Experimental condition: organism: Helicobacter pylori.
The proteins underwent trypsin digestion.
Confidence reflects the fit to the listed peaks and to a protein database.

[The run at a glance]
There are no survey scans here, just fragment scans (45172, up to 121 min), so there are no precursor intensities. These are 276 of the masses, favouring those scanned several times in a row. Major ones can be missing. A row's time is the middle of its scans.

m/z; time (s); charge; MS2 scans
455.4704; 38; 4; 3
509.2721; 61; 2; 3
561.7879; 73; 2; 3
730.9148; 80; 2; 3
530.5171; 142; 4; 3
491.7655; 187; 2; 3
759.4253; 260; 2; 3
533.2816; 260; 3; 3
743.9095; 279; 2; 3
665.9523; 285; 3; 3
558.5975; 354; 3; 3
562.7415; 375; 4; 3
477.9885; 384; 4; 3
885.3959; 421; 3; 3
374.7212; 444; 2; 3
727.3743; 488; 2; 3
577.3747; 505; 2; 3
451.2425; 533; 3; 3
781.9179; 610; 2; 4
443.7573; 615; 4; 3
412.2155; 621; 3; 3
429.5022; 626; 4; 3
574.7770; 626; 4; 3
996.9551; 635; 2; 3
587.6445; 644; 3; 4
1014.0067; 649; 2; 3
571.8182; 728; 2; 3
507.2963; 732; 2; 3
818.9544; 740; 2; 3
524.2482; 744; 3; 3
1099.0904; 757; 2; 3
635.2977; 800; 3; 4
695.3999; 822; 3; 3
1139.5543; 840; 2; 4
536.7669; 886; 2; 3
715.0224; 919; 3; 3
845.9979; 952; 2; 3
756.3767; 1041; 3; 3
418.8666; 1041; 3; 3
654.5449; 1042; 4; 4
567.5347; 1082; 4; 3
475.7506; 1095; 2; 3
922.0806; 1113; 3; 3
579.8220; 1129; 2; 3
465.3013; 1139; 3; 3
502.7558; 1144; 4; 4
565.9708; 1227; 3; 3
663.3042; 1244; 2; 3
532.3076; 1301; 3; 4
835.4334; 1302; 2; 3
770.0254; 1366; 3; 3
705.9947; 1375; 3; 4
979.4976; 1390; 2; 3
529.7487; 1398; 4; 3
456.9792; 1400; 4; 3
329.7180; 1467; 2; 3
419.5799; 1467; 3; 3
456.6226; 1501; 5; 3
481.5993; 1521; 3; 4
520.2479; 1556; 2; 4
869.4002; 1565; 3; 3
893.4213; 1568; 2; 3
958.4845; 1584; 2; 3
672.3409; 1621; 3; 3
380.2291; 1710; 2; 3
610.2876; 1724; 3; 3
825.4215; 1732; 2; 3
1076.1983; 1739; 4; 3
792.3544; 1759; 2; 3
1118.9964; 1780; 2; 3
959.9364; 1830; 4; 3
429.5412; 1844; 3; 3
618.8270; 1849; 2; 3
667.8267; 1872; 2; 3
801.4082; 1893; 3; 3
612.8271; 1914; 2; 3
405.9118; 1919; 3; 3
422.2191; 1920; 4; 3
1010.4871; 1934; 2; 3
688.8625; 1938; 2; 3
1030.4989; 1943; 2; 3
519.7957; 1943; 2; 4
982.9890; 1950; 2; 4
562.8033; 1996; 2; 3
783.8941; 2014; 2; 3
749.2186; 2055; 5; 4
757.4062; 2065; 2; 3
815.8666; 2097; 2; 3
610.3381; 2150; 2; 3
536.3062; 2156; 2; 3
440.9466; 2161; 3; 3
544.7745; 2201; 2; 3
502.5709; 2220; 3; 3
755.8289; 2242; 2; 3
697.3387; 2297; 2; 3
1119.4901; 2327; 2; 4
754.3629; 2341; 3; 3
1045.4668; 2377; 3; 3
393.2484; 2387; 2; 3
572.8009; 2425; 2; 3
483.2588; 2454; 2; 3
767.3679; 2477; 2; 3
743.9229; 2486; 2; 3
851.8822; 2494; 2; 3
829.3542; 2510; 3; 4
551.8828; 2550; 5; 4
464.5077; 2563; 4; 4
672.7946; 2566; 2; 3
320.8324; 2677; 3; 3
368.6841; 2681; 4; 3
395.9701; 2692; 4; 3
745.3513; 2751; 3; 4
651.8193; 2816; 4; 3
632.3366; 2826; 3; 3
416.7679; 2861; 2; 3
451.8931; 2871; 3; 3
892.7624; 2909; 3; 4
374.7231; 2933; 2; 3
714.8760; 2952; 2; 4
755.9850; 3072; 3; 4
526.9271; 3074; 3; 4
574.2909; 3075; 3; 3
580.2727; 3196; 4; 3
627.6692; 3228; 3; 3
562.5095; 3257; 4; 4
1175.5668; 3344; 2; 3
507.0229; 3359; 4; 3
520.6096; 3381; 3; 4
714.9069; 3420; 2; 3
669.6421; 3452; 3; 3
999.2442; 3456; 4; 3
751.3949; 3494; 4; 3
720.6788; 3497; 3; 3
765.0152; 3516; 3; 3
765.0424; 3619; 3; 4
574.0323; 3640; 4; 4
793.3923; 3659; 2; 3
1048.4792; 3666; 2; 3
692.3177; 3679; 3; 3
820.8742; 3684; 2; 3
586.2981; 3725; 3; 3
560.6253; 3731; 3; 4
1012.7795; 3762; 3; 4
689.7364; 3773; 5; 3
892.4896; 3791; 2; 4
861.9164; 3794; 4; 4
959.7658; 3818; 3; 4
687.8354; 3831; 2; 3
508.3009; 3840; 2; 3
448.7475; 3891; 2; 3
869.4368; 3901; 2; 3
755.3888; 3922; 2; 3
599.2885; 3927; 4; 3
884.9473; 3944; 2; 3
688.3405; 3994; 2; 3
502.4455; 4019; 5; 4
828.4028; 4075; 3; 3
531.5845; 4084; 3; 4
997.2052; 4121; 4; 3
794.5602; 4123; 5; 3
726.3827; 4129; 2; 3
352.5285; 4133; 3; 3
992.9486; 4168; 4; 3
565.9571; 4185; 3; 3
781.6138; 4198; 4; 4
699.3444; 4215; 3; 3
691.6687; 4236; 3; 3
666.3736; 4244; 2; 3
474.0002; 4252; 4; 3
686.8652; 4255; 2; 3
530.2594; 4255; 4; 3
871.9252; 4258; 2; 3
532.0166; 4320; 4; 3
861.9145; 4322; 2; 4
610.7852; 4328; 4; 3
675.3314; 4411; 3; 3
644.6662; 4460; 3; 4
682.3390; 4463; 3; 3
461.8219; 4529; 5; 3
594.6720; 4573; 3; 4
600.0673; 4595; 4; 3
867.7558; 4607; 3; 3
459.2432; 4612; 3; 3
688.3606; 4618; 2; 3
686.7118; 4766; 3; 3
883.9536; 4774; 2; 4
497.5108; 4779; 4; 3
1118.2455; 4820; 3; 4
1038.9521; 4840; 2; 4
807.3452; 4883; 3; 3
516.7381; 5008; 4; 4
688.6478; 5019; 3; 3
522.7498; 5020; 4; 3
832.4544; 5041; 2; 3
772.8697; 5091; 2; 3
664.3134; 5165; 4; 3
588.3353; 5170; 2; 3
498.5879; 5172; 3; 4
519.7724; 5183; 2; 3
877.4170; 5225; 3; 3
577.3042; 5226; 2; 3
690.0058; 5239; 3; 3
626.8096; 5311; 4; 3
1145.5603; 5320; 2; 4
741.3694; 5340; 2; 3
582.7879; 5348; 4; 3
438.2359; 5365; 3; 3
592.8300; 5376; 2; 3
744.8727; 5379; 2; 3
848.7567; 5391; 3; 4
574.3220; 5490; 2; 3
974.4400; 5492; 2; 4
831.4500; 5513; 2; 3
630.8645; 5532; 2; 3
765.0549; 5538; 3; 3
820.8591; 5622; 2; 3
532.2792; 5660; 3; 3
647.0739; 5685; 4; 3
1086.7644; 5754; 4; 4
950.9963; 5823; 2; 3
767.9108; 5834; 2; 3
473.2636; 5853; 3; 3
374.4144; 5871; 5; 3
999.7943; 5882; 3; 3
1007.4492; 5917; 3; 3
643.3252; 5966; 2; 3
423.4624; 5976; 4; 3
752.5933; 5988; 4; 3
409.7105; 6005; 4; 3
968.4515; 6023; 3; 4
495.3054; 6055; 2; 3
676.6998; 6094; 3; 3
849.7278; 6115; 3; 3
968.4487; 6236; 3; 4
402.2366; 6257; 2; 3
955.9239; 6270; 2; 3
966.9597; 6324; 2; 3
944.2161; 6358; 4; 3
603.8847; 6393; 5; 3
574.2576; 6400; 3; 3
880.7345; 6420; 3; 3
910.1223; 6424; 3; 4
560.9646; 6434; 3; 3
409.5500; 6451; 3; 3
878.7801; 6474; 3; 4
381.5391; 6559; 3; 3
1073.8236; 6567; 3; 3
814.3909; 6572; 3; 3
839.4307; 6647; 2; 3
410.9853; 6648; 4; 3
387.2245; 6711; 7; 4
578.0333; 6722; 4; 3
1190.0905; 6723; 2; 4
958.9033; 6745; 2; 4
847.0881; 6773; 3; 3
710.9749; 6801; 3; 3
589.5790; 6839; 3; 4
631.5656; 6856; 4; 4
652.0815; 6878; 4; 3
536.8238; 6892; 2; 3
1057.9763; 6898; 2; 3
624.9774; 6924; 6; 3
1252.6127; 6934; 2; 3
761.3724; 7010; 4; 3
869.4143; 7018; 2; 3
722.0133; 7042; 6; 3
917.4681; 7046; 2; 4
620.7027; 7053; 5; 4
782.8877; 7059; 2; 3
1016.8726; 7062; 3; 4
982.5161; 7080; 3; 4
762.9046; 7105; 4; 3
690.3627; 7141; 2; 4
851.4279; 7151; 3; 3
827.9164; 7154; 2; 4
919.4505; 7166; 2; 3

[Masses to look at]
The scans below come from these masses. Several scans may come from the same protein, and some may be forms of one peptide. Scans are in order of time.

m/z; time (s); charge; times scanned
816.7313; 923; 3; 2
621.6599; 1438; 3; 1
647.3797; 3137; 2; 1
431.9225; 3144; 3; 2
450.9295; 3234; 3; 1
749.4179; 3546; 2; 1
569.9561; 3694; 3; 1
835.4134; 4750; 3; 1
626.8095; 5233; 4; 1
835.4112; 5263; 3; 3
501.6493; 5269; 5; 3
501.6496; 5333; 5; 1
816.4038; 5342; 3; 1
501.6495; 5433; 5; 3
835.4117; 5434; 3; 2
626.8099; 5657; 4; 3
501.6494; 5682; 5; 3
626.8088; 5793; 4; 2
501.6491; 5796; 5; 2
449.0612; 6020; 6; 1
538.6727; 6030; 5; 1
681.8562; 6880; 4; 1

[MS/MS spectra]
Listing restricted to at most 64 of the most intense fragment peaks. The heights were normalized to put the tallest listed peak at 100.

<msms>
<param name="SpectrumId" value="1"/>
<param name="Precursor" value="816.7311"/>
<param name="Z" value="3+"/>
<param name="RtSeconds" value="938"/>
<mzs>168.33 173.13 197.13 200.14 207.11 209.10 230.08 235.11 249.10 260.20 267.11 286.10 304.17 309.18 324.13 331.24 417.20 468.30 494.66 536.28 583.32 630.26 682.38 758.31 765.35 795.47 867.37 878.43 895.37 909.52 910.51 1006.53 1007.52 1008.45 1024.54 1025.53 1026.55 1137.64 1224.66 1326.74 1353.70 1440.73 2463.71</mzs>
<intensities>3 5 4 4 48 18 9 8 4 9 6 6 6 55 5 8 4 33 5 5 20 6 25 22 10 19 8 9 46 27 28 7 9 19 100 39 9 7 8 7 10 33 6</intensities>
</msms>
Interpreted peaks: 207.11 a2; 209.10 internal HA; 230.08 internal N[+0.9840]N; 235.11 b2; 249.10 internal EH-H2O; 260.20 y2; 267.11 internal EH; 324.13 internal DHA; 331.24 y3; 417.20 internal ISES; 468.30 y4; 583.32 y5; 630.26 b5; 682.38 y6; 758.31 b6; 795.47 y7; 867.37 a7; 895.37 b7; 909.52 y8; 910.51 y8 M+1; 1006.53 y9-H2O; 1007.52 y9-NH3; 1008.45 b8; 1024.54 y9; 1224.66 y11; 1353.70 y12; 1440.73 y13
Ranked matches:
  AYEHEQHISESIN[+0.9840]NIVDHAIK 75%
  AYEHEQHISESINN[+0.9840]IVDHAIK 20%

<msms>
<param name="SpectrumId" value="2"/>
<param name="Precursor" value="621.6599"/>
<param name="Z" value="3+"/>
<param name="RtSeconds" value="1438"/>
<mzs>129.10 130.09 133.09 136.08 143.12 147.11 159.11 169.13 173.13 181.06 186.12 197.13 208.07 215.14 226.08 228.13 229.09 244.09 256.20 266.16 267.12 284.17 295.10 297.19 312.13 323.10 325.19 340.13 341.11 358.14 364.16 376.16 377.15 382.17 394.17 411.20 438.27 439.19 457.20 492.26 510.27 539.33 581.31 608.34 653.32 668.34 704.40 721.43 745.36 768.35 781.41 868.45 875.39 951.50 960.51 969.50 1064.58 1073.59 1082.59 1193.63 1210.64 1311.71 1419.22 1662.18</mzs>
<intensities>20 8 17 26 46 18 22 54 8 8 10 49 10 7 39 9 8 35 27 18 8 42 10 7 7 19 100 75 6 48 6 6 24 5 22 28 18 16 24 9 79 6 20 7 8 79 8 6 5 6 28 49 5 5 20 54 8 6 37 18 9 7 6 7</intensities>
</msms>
Interpreted peaks: 129.10 y1-H2O; 130.09 y1-NH3; 147.11 y1; 169.13 internal VP-CO; 197.13 internal VP; 215.14 internal LT; 226.08 b2-H2O; 228.13 internal VQ; 229.09 internal NN; 244.09 b2; 266.16 y2-H2O; 284.17 y2; 325.19 internal PVQ; 340.13 b3-H2O; 341.11 b3-NH3; 358.14 b3; 364.16 internal PEH; 438.27 internal PVQL; 439.19 b4-H2O; 457.20 b4; 492.26 y4-H2O; 510.27 y4; 581.31 y5; 653.32 b6; 668.34 y6; 868.45 y8; 951.50 y9-H2O; 969.50 y9; 1064.58 y10-H2O; 1082.59 y10; 1193.63 y11-NH3; 1210.64 y11
Ranked matches:
  ENNVPVQLTSISAPEHK 99%

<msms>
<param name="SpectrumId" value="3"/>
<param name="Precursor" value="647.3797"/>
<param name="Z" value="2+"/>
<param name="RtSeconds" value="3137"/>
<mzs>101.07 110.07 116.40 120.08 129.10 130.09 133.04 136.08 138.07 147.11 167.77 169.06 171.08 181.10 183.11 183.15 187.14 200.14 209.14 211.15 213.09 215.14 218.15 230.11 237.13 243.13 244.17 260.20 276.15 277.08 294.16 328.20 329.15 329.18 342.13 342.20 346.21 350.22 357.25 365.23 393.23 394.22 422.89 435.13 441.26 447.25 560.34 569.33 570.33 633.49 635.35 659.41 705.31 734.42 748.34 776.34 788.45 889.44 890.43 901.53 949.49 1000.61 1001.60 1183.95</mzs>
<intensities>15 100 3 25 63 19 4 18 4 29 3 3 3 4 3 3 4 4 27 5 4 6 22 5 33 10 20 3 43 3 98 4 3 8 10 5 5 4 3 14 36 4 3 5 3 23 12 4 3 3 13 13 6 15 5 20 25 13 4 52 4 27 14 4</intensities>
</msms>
Interpreted peaks: 101.07 Q immonium; 110.07 H immonium; 129.10 a2; 130.09 y1-NH3; 147.11 y1; 187.14 internal LT-CO; 200.14 y2-H2O; 209.14 internal VH-CO; 215.14 internal LT; 218.15 y2; 230.11 internal TQ; 237.13 internal VH; 243.13 internal LE; 276.15 b3-H2O; 294.16 b3; 328.20 y3-H2O; 329.18 y3-NH3; 342.20 internal VLE; 346.21 y3; 350.22 internal HVL; 365.23 a4; 393.23 b4; 447.25 y4; 560.34 y5; 569.33 y10++; 635.35 b6; 659.41 y6; 734.42 b7; 788.45 y7; 901.53 y8; 1000.61 y9
Ranked matches:
  GVHVLEVLTQAK 99%

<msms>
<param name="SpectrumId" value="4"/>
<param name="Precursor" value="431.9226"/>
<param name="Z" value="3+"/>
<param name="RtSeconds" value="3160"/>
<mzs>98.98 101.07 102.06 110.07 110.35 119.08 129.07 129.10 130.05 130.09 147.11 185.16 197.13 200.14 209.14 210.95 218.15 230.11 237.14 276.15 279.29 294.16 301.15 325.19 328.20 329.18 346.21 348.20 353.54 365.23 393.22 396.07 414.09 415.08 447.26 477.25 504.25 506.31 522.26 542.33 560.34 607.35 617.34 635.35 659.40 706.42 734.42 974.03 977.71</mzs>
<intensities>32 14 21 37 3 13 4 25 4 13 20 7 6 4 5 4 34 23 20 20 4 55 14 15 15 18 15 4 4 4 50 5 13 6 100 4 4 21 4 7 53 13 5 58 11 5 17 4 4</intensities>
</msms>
Same neutral mass as scan 3, at another charge and at about the same time. The peaks in common include that scan's b6, b7, y1, y2, y3, y4, y5 and y6.
Interpreted peaks: 101.07 Q immonium; 102.06 E immonium; 110.07 H immonium; 129.10 a2; 130.09 y1-NH3; 147.11 y1; 200.14 y2-H2O; 209.14 internal VH-CO; 218.15 y2; 230.11 internal TQ; 237.14 internal VH; 276.15 b3-H2O; 294.16 b3; 301.15 internal TQA; 328.20 y3-H2O; 329.18 y3-NH3; 346.21 y3; 365.23 a4; 393.22 b4; 447.26 y4; 506.31 b5; 542.33 y5-H2O; 560.34 y5; 607.35 a6; 617.34 b6-H2O; 635.35 b6; 659.40 y6; 734.42 b7
Ranked matches:
  GVHVLEVLTQAK 99%

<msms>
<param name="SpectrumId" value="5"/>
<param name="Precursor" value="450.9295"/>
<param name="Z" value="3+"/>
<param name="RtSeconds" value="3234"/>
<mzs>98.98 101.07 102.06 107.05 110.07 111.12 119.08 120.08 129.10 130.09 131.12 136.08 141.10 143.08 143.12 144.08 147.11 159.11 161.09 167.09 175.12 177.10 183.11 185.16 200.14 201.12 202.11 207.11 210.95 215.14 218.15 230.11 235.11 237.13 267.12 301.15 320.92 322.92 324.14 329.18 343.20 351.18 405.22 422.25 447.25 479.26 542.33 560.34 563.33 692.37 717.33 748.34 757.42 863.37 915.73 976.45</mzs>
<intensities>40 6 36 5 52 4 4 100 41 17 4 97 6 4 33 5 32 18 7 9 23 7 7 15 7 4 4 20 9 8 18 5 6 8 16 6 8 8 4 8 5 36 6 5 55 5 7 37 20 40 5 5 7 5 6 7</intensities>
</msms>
Relative to scan 4, the neutral mass is about 57.02 Da heavier. Recurring here: scan 4's y1, y2, y4 and y5. Shifted by that mass: that scan's b3 to 351.18, b5 to 563.33, b6 to 692.37.
Interpreted peaks: 101.07 Q immonium; 102.06 E immonium; 110.07 H immonium; 129.10 y1-H2O; 130.09 y1-NH3; 147.11 y1; 200.14 y2-H2O; 201.12 y2-NH3; 218.15 y2; 301.15 internal TQA; 329.18 y3-NH3; 343.20 internal LTQ; 351.18 b3; 447.25 y4; 479.26 internal HVLE; 542.33 y5-H2O; 560.34 y5; 563.33 b5; 692.37 b6
Ranked matches:
  [+57.0215]-GVHVLEVLTQAK 50%
  GVH[+57.0215]VLEVLTQAK 20%

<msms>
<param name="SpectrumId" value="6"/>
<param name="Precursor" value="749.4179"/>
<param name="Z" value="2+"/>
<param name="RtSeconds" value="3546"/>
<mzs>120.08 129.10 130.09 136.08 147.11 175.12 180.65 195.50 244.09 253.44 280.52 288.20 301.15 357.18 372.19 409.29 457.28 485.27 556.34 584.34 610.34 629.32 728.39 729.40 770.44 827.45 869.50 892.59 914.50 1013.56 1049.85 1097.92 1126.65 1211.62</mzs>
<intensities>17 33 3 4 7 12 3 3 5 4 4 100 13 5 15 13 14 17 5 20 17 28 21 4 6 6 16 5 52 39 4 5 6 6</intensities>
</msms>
Interpreted peaks: 175.12 y1; 244.09 internal GDA; 288.20 y2; 301.15 b3; 357.18 internal GDAL; 372.19 b4; 457.28 a5; 485.27 b5; 556.34 a6; 584.34 b6; 629.32 y5; 728.39 y6; 770.44 b8; 827.45 y7; 869.50 b9; 914.50 y8; 1013.56 y9; 1126.65 y10
Ranked matches:
  KGDALVSVVPEDLR 99%

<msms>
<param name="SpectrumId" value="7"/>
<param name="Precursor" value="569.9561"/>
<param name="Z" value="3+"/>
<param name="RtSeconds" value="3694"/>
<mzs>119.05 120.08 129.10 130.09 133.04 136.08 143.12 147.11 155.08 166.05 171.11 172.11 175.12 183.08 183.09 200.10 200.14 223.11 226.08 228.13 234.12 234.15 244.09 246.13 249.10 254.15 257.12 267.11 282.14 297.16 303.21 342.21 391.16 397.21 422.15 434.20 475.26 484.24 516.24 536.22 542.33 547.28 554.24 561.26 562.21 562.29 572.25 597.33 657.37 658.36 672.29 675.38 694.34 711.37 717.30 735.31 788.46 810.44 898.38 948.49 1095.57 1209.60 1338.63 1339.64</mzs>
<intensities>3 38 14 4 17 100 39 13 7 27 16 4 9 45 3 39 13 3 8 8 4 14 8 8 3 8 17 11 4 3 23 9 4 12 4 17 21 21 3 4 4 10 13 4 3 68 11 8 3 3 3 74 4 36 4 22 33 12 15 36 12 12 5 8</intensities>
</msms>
Interpreted peaks: 120.08 F immonium; 129.10 y1-H2O; 130.09 y1-NH3; 133.04 C(cam) immonium; 143.12 internal GI-CO; 147.11 y1; 171.11 internal GI; 172.11 a2; 183.08 b2-NH3; 200.10 b2; 226.08 internal EN-H2O; 244.09 internal EN; 257.12 b3; 303.21 y2; 391.16 internal ENF; 422.15 internal NFC[+57.0215]; 475.26 y4; 562.29 y5; 657.37 y6-H2O; 675.38 y6; 788.46 y7; 948.49 y8; 1095.57 y9; 1209.60 y10
Ranked matches:
  AQGIENFC[+57.0215]ILSGDRK 99%

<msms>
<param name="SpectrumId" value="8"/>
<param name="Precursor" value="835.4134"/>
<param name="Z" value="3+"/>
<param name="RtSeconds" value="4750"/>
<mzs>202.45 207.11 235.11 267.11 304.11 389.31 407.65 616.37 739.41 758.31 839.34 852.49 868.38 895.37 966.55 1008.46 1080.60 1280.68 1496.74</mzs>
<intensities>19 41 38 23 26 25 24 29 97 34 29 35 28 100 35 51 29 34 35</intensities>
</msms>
Interpreted peaks: 207.11 a2; 235.11 b2; 267.11 internal EH; 739.41 y6; 758.31 b6; 852.49 y7; 895.37 b7; 966.55 y8; 1008.46 b8; 1080.60 y9; 1280.68 y11; 1496.74 y13
Ranked matches:
  AYEHEQHISESINNIVDH[+57.0215]AIK 30%
  AYEHEQHISESINNIVD[+57.0215]HAIK 10%

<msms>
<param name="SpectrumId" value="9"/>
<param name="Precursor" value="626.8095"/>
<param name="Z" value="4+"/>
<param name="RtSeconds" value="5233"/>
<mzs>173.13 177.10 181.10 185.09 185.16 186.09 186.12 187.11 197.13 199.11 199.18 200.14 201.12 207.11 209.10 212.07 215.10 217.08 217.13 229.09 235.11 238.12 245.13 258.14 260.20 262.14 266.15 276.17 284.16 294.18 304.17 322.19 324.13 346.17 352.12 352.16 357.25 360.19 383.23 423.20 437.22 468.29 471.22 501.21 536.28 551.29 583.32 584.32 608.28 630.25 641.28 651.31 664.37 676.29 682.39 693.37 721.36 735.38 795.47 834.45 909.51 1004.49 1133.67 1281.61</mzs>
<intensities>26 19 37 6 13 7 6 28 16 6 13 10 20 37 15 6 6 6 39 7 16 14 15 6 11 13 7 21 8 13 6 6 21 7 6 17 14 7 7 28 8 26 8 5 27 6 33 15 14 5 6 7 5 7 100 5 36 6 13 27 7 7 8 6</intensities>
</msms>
Interpreted peaks: 207.11 a2; 235.11 b2; 260.20 y2; 322.19 internal HAI; 324.13 internal DHA; 352.16 internal VDH; 423.20 internal VDHA; 437.22 internal DHAI; 468.29 y4; 501.21 b4; 583.32 y5; 608.28 b15+++; 630.25 b5; 641.28 b10++; 664.37 y6-H2O; 676.29 b11-NH3++; 682.39 y6; 795.47 y7; 909.51 y8
Ranked matches:
  AYEHEQH[+57.0215]ISESINNIVDHAIK 50%
  AYEHEQHISE[+57.0215]SINNIVDHAIK 15%

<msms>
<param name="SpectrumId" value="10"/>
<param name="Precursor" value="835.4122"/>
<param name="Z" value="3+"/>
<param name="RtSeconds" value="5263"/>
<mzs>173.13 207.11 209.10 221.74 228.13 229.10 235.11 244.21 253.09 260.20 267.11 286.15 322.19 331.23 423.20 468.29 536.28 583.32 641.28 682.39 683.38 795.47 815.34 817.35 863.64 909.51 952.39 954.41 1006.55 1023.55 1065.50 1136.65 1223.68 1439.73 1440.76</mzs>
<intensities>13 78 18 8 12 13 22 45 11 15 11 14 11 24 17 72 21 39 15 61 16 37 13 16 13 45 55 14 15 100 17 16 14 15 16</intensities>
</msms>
Interpreted peaks: 207.11 a2; 209.10 internal HA; 228.13 internal IN; 229.10 internal NN; 235.11 b2; 253.09 internal DH; 260.20 y2; 322.19 internal HAI; 331.23 y3; 423.20 internal VDHA; 468.29 y4; 583.32 y5; 641.28 b10++; 682.39 y6; 795.47 y7; 815.34 b6; 909.51 y8; 952.39 b7; 1006.55 y9-NH3; 1023.55 y9; 1136.65 y10; 1223.68 y11
Ranked matches:
  AYEH[+57.0215]EQHISESINNIVDHAIK 30%
  [+57.0215]-AYEHEQHISESINNIVDHAIK 20%
  AYE[+57.0215]HEQHISESINNIVDHAIK 10%
  AYEHE[+57.0215]QHISESINNIVDHAIK 10%

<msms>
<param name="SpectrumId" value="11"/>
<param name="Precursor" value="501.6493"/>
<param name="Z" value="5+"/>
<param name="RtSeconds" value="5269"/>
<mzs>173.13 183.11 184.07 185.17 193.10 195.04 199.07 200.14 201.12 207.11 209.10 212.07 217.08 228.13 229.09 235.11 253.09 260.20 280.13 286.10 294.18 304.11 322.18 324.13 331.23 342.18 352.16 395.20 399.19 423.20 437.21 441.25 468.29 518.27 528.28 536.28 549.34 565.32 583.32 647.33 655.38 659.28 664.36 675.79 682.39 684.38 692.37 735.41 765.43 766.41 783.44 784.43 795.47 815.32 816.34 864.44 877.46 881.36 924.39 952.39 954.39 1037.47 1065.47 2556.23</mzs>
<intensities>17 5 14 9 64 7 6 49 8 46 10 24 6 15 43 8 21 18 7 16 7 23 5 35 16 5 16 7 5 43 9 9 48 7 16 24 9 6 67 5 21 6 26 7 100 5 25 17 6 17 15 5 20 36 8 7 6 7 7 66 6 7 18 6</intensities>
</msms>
Interpreted peaks: 173.13 internal IS-CO; 183.11 internal IS-H2O; 199.07 internal SE-H2O; 201.12 internal IS; 207.11 a2; 209.10 internal HA; 217.08 internal SE; 228.13 y6+++; 229.09 internal NN; 235.11 b2; 253.09 internal DH; 260.20 y2; 286.10 internal SES-H2O; 304.11 internal SES; 324.13 internal EH[+57.0215]; 331.23 y3; 342.18 internal INN; 352.16 internal VDH; 423.20 internal VDHA; 437.21 internal DHAI; 441.25 internal NNIV; 468.29 y4; 518.27 y14+++; 565.32 y5-H2O; 583.32 y5; 664.36 y6-H2O; 675.79 b11-H2O++; 682.39 y6; 795.47 y7; 815.32 b6; 924.39 a7; 952.39 b7; 1065.47 b8
Ranked matches:
  AYEH[+57.0215]EQHISESINNIVDHAIK 25%
  [+57.0215]-AYEHEQHISESINNIVDHAIK 25%
  AYEHE[+57.0215]QHISESINNIVDHAIK 10%
  AYE[+57.0215]HEQHISESINNIVDHAIK 10%

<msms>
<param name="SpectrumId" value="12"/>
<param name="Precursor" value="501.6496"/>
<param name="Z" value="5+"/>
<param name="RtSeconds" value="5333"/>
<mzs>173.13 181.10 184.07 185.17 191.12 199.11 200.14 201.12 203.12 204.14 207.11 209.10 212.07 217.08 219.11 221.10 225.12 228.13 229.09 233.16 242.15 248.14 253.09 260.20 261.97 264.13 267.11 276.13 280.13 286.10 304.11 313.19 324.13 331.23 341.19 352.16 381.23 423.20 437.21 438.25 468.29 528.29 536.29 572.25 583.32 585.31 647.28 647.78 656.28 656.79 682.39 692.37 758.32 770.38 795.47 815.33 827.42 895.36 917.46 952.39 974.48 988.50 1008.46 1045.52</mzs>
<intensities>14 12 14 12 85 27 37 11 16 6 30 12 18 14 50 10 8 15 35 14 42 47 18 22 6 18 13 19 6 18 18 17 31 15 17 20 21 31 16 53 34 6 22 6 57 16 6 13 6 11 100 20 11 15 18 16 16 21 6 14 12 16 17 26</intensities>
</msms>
Interpreted peaks: 207.11 a2; 228.13 y6+++; 260.20 y2; 286.10 internal SES-H2O; 304.11 internal SES; 324.13 internal DHA; 331.23 y3; 352.16 internal VDH; 423.20 internal VDHA; 437.21 internal DHAI; 468.29 y4; 583.32 y5; 682.39 y6; 795.47 y7; 815.33 b6; 952.39 b7
Ranked matches:
  AYEH[+57.0215]EQHISESINNIVDHAIK 10%
  [+57.0215]-AYEHEQHISESINNIVDHAIK 10%
  AYEHEQH[+57.0215]ISESINNIVDHAIK 5%

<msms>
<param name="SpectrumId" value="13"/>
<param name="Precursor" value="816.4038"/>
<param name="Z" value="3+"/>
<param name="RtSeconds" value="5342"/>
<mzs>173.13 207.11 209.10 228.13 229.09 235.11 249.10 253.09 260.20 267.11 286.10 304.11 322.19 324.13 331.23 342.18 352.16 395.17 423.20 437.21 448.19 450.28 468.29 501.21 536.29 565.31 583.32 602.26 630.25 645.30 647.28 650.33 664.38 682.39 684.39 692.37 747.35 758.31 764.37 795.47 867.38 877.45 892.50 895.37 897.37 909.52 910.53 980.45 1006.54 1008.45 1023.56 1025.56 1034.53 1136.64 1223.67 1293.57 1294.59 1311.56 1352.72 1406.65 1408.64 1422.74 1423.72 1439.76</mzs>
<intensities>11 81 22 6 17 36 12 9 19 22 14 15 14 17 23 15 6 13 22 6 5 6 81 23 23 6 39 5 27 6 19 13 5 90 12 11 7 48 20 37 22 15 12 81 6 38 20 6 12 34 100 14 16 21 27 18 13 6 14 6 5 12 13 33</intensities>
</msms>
Interpreted peaks: 207.11 a2; 209.10 internal HA; 228.13 internal IN; 229.09 internal NN; 235.11 b2; 249.10 internal EH-H2O; 253.09 internal DH; 260.20 y2; 267.11 internal EH; 286.10 internal SES-H2O; 304.11 internal SES; 322.19 internal HAI; 324.13 internal DHA; 331.23 y3; 342.18 internal INN; 352.16 internal VDH; 395.17 internal HEQ; 423.20 internal VDHA; 437.21 internal DHAI; 448.19 b7++; 450.28 y4-H2O; 468.29 y4; 501.21 b4; 565.31 y5-H2O; 583.32 y5; 602.26 a5; 630.25 b5; 647.28 b11-H2O++; 664.38 y6-H2O; 682.39 y6; 758.31 b6; 795.47 y7; 867.38 a7; 892.50 y8-NH3; 895.37 b7; 909.52 y8; 980.45 a8; 1006.54 y9-NH3; 1008.45 b8; 1023.56 y9; 1136.64 y10; 1223.67 y11; 1311.56 b11; 1352.72 y12; 1406.65 b12-H2O; 1422.74 y13-NH3; 1439.76 y13
Ranked matches:
  AYEHEQHISESINNIVDHAIK 99%

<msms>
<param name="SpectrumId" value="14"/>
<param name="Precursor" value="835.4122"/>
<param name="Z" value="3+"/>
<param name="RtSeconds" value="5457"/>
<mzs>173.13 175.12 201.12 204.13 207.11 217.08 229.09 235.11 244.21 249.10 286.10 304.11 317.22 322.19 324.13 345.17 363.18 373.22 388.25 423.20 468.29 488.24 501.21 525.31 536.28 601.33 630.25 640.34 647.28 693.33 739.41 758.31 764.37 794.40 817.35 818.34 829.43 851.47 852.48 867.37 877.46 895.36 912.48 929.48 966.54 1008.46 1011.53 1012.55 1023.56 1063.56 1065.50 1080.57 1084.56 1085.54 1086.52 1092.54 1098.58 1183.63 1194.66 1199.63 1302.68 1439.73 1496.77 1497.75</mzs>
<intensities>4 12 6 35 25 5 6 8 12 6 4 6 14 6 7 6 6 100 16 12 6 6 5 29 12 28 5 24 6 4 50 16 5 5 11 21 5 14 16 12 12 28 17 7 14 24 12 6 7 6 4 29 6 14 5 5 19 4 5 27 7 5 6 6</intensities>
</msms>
Interpreted peaks: nothing assigned
Ranked matches: none found

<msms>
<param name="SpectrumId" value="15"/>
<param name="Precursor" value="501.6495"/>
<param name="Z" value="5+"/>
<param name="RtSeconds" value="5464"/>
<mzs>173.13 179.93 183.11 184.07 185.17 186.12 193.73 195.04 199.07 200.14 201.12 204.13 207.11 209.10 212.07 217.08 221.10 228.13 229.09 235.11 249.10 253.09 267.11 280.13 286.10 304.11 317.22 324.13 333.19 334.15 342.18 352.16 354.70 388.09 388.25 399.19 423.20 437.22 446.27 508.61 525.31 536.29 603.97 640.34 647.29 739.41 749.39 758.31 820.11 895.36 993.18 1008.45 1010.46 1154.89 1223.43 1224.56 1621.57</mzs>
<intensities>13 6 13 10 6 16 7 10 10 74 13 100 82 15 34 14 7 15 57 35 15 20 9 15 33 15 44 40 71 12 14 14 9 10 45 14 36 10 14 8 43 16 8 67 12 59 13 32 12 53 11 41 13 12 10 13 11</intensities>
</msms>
Interpreted peaks: nothing assigned
Ranked matches: no reliable match

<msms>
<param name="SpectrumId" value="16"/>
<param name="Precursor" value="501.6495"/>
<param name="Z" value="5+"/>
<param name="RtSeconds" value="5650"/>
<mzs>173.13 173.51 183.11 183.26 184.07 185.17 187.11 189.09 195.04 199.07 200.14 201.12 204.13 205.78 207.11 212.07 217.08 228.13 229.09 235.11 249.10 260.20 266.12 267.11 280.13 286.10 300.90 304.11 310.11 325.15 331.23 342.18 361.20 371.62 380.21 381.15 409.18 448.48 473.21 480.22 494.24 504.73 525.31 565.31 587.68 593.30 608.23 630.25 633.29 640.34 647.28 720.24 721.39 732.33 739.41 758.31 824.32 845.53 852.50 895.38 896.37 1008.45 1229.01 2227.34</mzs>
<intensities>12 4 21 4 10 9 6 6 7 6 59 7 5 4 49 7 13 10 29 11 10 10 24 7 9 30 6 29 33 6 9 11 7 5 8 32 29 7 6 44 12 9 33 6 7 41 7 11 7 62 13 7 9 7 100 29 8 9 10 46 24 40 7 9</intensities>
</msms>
Relative to scan 13, this peptide measures about 57.02 Da heavier. Shared peaks include that scan's b2, b5, b6, b7, b8, y2 and y3. Shifted by that mass: scan 13's y4 to 525.31, y5 to 640.34, y6 to 739.41, y7 to 852.50.
Interpreted peaks: 173.13 internal IS-CO; 183.11 internal IS-H2O; 189.09 internal SE-CO; 199.07 internal SE-H2O; 200.14 internal IN-CO; 201.12 internal IS; 207.11 a2; 217.08 internal SE; 228.13 internal IN; 229.09 internal NN; 235.11 b2; 249.10 internal EH-H2O; 260.20 y2; 266.12 internal QH; 267.11 internal EH; 286.10 internal SES-H2O; 304.11 internal SES; 310.11 internal DH[+57.0215]; 331.23 y3; 342.18 internal INN; 361.20 y6-H2O++; 381.15 internal DH[+57.0215]A; 409.18 internal VDH[+57.0215]; 480.22 internal VDH[+57.0215]A; 494.24 internal DH[+57.0215]AI; 504.73 b8++; 525.31 y4; 630.25 b5; 640.34 y5; 647.28 b11-H2O++; 721.39 y6-H2O; 739.41 y6; 758.31 b6; 852.50 y7; 895.38 b7; 1008.45 b8
Ranked matches:
  AYEHEQHISESINNIVDH[+57.0215]AIK 70%

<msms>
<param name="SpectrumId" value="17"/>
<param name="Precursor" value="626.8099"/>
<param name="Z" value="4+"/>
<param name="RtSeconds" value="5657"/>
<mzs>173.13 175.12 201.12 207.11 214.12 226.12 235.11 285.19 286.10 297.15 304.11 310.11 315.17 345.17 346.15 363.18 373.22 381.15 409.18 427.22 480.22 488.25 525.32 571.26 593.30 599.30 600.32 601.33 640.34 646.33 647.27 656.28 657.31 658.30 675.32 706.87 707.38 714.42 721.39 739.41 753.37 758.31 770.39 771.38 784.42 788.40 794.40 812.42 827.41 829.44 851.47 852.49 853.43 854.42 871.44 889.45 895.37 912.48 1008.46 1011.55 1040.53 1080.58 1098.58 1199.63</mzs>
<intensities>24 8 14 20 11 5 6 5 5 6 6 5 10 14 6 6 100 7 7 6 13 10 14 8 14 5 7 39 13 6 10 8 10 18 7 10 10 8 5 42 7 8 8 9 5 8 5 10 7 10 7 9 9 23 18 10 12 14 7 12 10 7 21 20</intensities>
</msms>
Compared with scan 13, the neutral mass is about 57.02 Da heavier. Recurring here: scan 13's b2, b6, b7 and b8. Shifted by that mass: scan 13's y4 to 525.32, y5 to 640.34, y6 to 739.41, y7 to 852.49, y9 to 1080.58.
Interpreted peaks: 207.11 a2; 214.12 y5+++; 235.11 b2; 286.10 internal SES-H2O; 297.15 internal SIN-H2O; 304.11 internal SES; 315.17 internal SIN; 381.15 internal DH[+57.0215]A; 409.18 internal VDH[+57.0215]; 480.22 internal VDH[+57.0215]A; 525.32 y4; 640.34 y5; 647.27 b11-H2O++; 656.28 b11++; 739.41 y6; 758.31 b6; 852.49 y7; 895.37 b7; 1008.46 b8; 1080.58 y9
Ranked matches:
  AYEHEQHISESINNIVDH[+57.0215]AIK 70%

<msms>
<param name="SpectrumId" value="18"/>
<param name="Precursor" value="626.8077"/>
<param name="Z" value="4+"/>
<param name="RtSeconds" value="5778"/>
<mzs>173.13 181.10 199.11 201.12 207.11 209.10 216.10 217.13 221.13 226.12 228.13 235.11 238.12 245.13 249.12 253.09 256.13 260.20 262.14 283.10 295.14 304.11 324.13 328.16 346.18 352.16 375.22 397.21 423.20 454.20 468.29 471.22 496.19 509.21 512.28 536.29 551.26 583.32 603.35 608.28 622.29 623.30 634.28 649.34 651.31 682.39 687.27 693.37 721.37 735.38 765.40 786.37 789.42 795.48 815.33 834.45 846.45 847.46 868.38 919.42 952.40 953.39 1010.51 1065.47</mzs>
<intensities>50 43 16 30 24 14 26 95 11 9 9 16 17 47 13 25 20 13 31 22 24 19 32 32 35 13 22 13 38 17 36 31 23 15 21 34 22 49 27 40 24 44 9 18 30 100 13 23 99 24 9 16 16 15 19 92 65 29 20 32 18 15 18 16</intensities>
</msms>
Interpreted peaks: 207.11 a2; 228.13 y6+++; 235.11 b2; 260.20 y2; 304.11 internal SES; 324.13 internal DHA; 352.16 internal VDH; 423.20 internal VDHA; 468.29 y4; 512.28 y9++; 583.32 y5; 608.28 b15+++; 682.39 y6; 687.27 b5; 795.48 y7; 815.33 b6; 952.40 b7; 1065.47 b8
Ranked matches:
  AYEH[+57.0215]EQHISESINNIVDHAIK 35%
  [+57.0215]-AYEHEQHISESINNIVDHAIK 15%
  AYEHE[+57.0215]QHISESINNIVDHAIK 10%
  AYE[+57.0215]HEQHISESINNIVDHAIK 10%

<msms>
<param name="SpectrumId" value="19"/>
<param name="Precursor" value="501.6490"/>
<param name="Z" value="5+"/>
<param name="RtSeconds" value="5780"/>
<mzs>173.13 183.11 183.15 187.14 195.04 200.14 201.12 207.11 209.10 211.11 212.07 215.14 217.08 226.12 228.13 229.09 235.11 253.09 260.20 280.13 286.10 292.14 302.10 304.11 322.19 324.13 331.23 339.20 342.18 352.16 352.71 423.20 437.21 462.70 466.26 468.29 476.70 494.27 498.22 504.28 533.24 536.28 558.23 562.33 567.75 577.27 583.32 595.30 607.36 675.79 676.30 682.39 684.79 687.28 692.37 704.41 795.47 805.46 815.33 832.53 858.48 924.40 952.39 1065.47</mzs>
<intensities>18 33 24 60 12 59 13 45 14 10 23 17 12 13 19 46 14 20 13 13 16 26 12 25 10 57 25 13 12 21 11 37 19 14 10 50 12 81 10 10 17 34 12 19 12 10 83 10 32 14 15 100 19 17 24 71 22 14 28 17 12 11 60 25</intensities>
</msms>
Interpreted peaks: 207.11 a2; 228.13 y6+++; 235.11 b2; 260.20 y2; 286.10 internal SES-H2O; 304.11 internal SES; 322.19 internal HAI; 324.13 internal DHA; 331.23 y3; 342.18 internal INN; 352.16 internal VDH; 423.20 internal VDHA; 468.29 y4; 476.70 b7++; 533.24 b8++; 558.23 b4; 567.75 b9-H2O++; 583.32 y5; 675.79 b11-H2O++; 676.30 b11-H2O++ M+1; 682.39 y6; 684.79 b11++; 687.28 b5; 795.47 y7; 815.33 b6; 924.40 a7; 952.39 b7; 1065.47 b8
Ranked matches:
  AYEH[+57.0215]EQHISESINNIVDHAIK 30%
  [+57.0215]-AYEHEQHISESINNIVDHAIK 30%
  AYE[+57.0215]HEQHISESINNIVDHAIK 10%

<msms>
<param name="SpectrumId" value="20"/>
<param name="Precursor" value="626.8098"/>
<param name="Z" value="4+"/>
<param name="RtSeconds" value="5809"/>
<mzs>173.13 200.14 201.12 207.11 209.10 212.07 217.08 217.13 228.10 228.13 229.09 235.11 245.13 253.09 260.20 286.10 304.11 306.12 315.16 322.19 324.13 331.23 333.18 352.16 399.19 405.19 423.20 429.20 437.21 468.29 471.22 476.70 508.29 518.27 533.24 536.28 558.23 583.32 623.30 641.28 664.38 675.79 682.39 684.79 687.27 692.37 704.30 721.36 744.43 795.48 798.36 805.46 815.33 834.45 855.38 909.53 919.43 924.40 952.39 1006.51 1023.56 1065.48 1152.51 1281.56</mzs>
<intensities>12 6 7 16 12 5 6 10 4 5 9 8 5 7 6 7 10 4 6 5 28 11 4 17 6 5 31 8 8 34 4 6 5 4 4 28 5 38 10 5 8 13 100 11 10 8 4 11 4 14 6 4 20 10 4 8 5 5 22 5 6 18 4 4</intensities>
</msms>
Interpreted peaks: 173.13 internal IS-CO; 201.12 internal IS; 209.10 internal HA; 217.08 internal SE; 228.13 y6+++; 229.09 internal NN; 253.09 internal DH; 260.20 y2; 286.10 internal SES-H2O; 304.11 internal SES; 315.16 internal SIN; 322.19 internal HAI; 324.13 internal DHA; 331.23 y3; 352.16 internal VDH; 423.20 internal VDHA; 437.21 internal DHAI; 468.29 y4; 476.70 b7++; 533.24 b8++; 558.23 b4; 583.32 y5; 641.28 b10++; 664.38 y6-H2O; 675.79 b11-H2O++; 682.39 y6; 684.79 b11++; 687.27 b5; 795.48 y7; 798.36 b13++; 815.33 b6; 855.38 b14++; 909.53 y8; 924.40 a7; 952.39 b7; 1023.56 y9; 1065.48 b8; 1152.51 b9; 1281.56 b10
Ranked matches:
  [+57.0215]-AYEHEQHISESINNIVDHAIK 35%
  AYEH[+57.0215]EQHISESINNIVDHAIK 25%
  AYE[+57.0215]HEQHISESINNIVDHAIK 10%

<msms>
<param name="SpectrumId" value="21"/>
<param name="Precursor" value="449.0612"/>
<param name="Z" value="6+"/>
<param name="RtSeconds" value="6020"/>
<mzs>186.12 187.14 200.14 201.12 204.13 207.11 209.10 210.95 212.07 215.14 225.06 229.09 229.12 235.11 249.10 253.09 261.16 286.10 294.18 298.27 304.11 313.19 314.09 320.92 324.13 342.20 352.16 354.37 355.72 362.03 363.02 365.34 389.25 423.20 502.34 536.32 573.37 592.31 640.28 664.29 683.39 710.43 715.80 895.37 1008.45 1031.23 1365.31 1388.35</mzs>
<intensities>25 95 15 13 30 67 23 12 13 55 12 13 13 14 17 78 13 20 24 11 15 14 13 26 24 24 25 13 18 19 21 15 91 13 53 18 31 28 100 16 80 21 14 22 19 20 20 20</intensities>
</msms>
Compared with scan 13, this peptide measures about 242.13 Da heavier. Shared peaks include that scan's b2, b7 and b8. Moved by the same mass: scan 13's y2 to 502.34 (y4 here), y3 to 573.37 (y5 here), y4 to 710.43 (y6 here).
Interpreted peaks: 207.11 a2; 235.11 b2; 261.16 y2; 286.10 internal SES-H2O; 304.11 internal SES; 324.13 internal DHA; 352.16 internal VDH; 355.72 y6++; 389.25 y3; 423.20 internal VDHA; 502.34 y4; 573.37 y5; 710.43 y6; 895.37 b7; 1008.45 b8
Ranked matches:
  AYEHEQHISESINNIVDHAIKNK 90%

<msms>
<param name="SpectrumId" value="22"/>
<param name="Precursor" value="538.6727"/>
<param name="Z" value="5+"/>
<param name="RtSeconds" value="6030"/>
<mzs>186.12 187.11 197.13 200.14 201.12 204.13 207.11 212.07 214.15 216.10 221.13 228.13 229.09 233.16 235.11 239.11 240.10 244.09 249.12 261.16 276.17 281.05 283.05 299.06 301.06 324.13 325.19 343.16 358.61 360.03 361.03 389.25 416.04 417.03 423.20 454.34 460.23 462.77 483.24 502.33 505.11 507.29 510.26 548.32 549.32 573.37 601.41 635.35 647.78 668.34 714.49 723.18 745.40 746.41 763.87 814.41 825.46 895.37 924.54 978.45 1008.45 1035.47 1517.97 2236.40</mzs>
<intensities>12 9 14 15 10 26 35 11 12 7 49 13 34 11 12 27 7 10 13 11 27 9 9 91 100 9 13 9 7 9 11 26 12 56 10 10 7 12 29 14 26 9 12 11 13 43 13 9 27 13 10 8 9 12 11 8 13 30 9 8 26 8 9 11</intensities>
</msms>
Same neutral mass as scan 21, at another charge and at about the same time. Recurring here: scan 21's b2, b7, b8, y2, y3, y4 and y5.
Interpreted peaks: 207.11 a2; 235.11 b2; 261.16 y2; 324.13 internal DHA; 389.25 y3; 423.20 internal VDHA; 462.77 y8++; 502.33 y4; 573.37 y5; 647.78 b11-NH3++; 825.46 y7; 895.37 b7; 924.54 y8; 1008.45 b8
Ranked matches:
  AYEHEQHISESINNIVDHAIKNK 90%

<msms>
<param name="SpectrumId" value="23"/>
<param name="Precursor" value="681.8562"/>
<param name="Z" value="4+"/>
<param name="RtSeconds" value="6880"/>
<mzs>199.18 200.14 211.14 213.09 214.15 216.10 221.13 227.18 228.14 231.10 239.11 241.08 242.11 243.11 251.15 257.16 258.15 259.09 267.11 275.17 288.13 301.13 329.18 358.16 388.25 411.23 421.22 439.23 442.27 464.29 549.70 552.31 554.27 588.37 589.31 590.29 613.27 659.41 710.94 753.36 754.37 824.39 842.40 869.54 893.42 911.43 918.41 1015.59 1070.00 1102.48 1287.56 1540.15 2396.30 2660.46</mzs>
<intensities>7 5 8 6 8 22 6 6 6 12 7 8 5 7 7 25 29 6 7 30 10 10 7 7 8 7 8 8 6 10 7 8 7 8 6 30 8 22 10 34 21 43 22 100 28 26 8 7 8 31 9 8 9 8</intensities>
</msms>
Interpreted peaks: 199.18 internal LL-CO; 211.14 internal PI; 216.10 internal SQ; 227.18 internal LL; 231.10 a2; 239.11 internal TH; 241.08 b2-H2O; 251.15 internal LH; 257.16 y2-H2O; 258.15 y2-NH3; 259.09 b2; 275.17 y2; 301.13 internal HY; 329.18 internal SQL; 358.16 b3; 388.25 y3; 439.23 internal LSTH; 442.27 internal SQLL; 588.37 y5; 590.29 b5-H2O; 659.41 y6; 753.36 b6-H2O; 824.39 b7-H2O; 842.40 b7; 869.54 y8; 911.43 b8-H2O
Ranked matches:
  EEVLHYASC[+57.0215]SQLLSTHPIALSIQK 90%

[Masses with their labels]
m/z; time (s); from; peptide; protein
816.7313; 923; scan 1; AYEHEQHISESIN[+0.9840]NIVDHAIK (site uncertain); Ferritin (A0A0J8H1R0)
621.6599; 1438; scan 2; ENNVPVQLTSISAPEHK; Ferritin (A0A0J8H1R0)
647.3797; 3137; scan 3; GVHVLEVLTQAK; cadA
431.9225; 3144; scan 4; GVHVLEVLTQAK; cadA
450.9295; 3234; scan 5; [+57.0215]-GVHVLEVLTQAK (uncertain); cadA, if the peptide is right
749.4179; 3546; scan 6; KGDALVSVVPEDLR; cadA
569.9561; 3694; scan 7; AQGIENFC[+57.0215]ILSGDRK; cadA
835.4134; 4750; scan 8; AYEHEQHISESINNIVDH[+57.0215]AIK (only a guess); Ferritin (A0A0J8H1R0), if the peptide is right
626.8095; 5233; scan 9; AYEHEQH[+57.0215]ISESINNIVDHAIK (uncertain); Ferritin (A0A0J8H1R0), if the peptide is right
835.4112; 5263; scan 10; AYEH[+57.0215]EQHISESINNIVDHAIK (only a guess); Ferritin (A0A0J8H1R0), if the peptide is right
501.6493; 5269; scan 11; AYEH[+57.0215]EQHISESINNIVDHAIK (only a guess); Ferritin (A0A0J8H1R0), if the peptide is right
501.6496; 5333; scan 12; AYEH[+57.0215]EQHISESINNIVDHAIK (only a guess); Ferritin (A0A0J8H1R0), if the peptide is right
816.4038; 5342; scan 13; AYEHEQHISESINNIVDHAIK; Ferritin (A0A0J8H1R0)
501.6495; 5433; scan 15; unlabelled; -
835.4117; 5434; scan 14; unlabelled; -
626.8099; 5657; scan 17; AYEHEQHISESINNIVDH[+57.0215]AIK (uncertain); Ferritin (A0A0J8H1R0), if the peptide is right
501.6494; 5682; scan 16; AYEHEQHISESINNIVDH[+57.0215]AIK (uncertain); Ferritin (A0A0J8H1R0), if the peptide is right
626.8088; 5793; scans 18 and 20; [+57.0215]-AYEHEQHISESINNIVDHAIK (only a guess); Ferritin (A0A0J8H1R0), if the peptide is right
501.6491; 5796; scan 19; AYEH[+57.0215]EQHISESINNIVDHAIK (only a guess); Ferritin (A0A0J8H1R0), if the peptide is right
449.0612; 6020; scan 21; AYEHEQHISESINNIVDHAIKNK; a variant or close relative of Ferritin (A0A0J8H1R0)
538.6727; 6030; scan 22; AYEHEQHISESINNIVDHAIKNK; a variant or close relative of Ferritin (A0A0J8H1R0)
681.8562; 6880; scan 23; EEVLHYASC[+57.0215]SQLLSTHPIALSIQK; cadA

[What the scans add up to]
- Scans 1, 2, 13, 21 and 22: 3 peptides of Ferritin (BB432_03025, A0A0J8H1R0) or of its close relatives. Scans 8, 9, 10, 11, 12, 16, 17, 18, 19 and 20 may belong here too.
- Scans 3, 4, 6, 7 and 23: 4 peptides of Cadmium, zinc and cobalt-transporting ATPase (cadA, A0A377IRF2). These scans cover residues 195-208, 372-383, 412-435 and 526-540 of its 686 residues. Scan 5 may belong here too.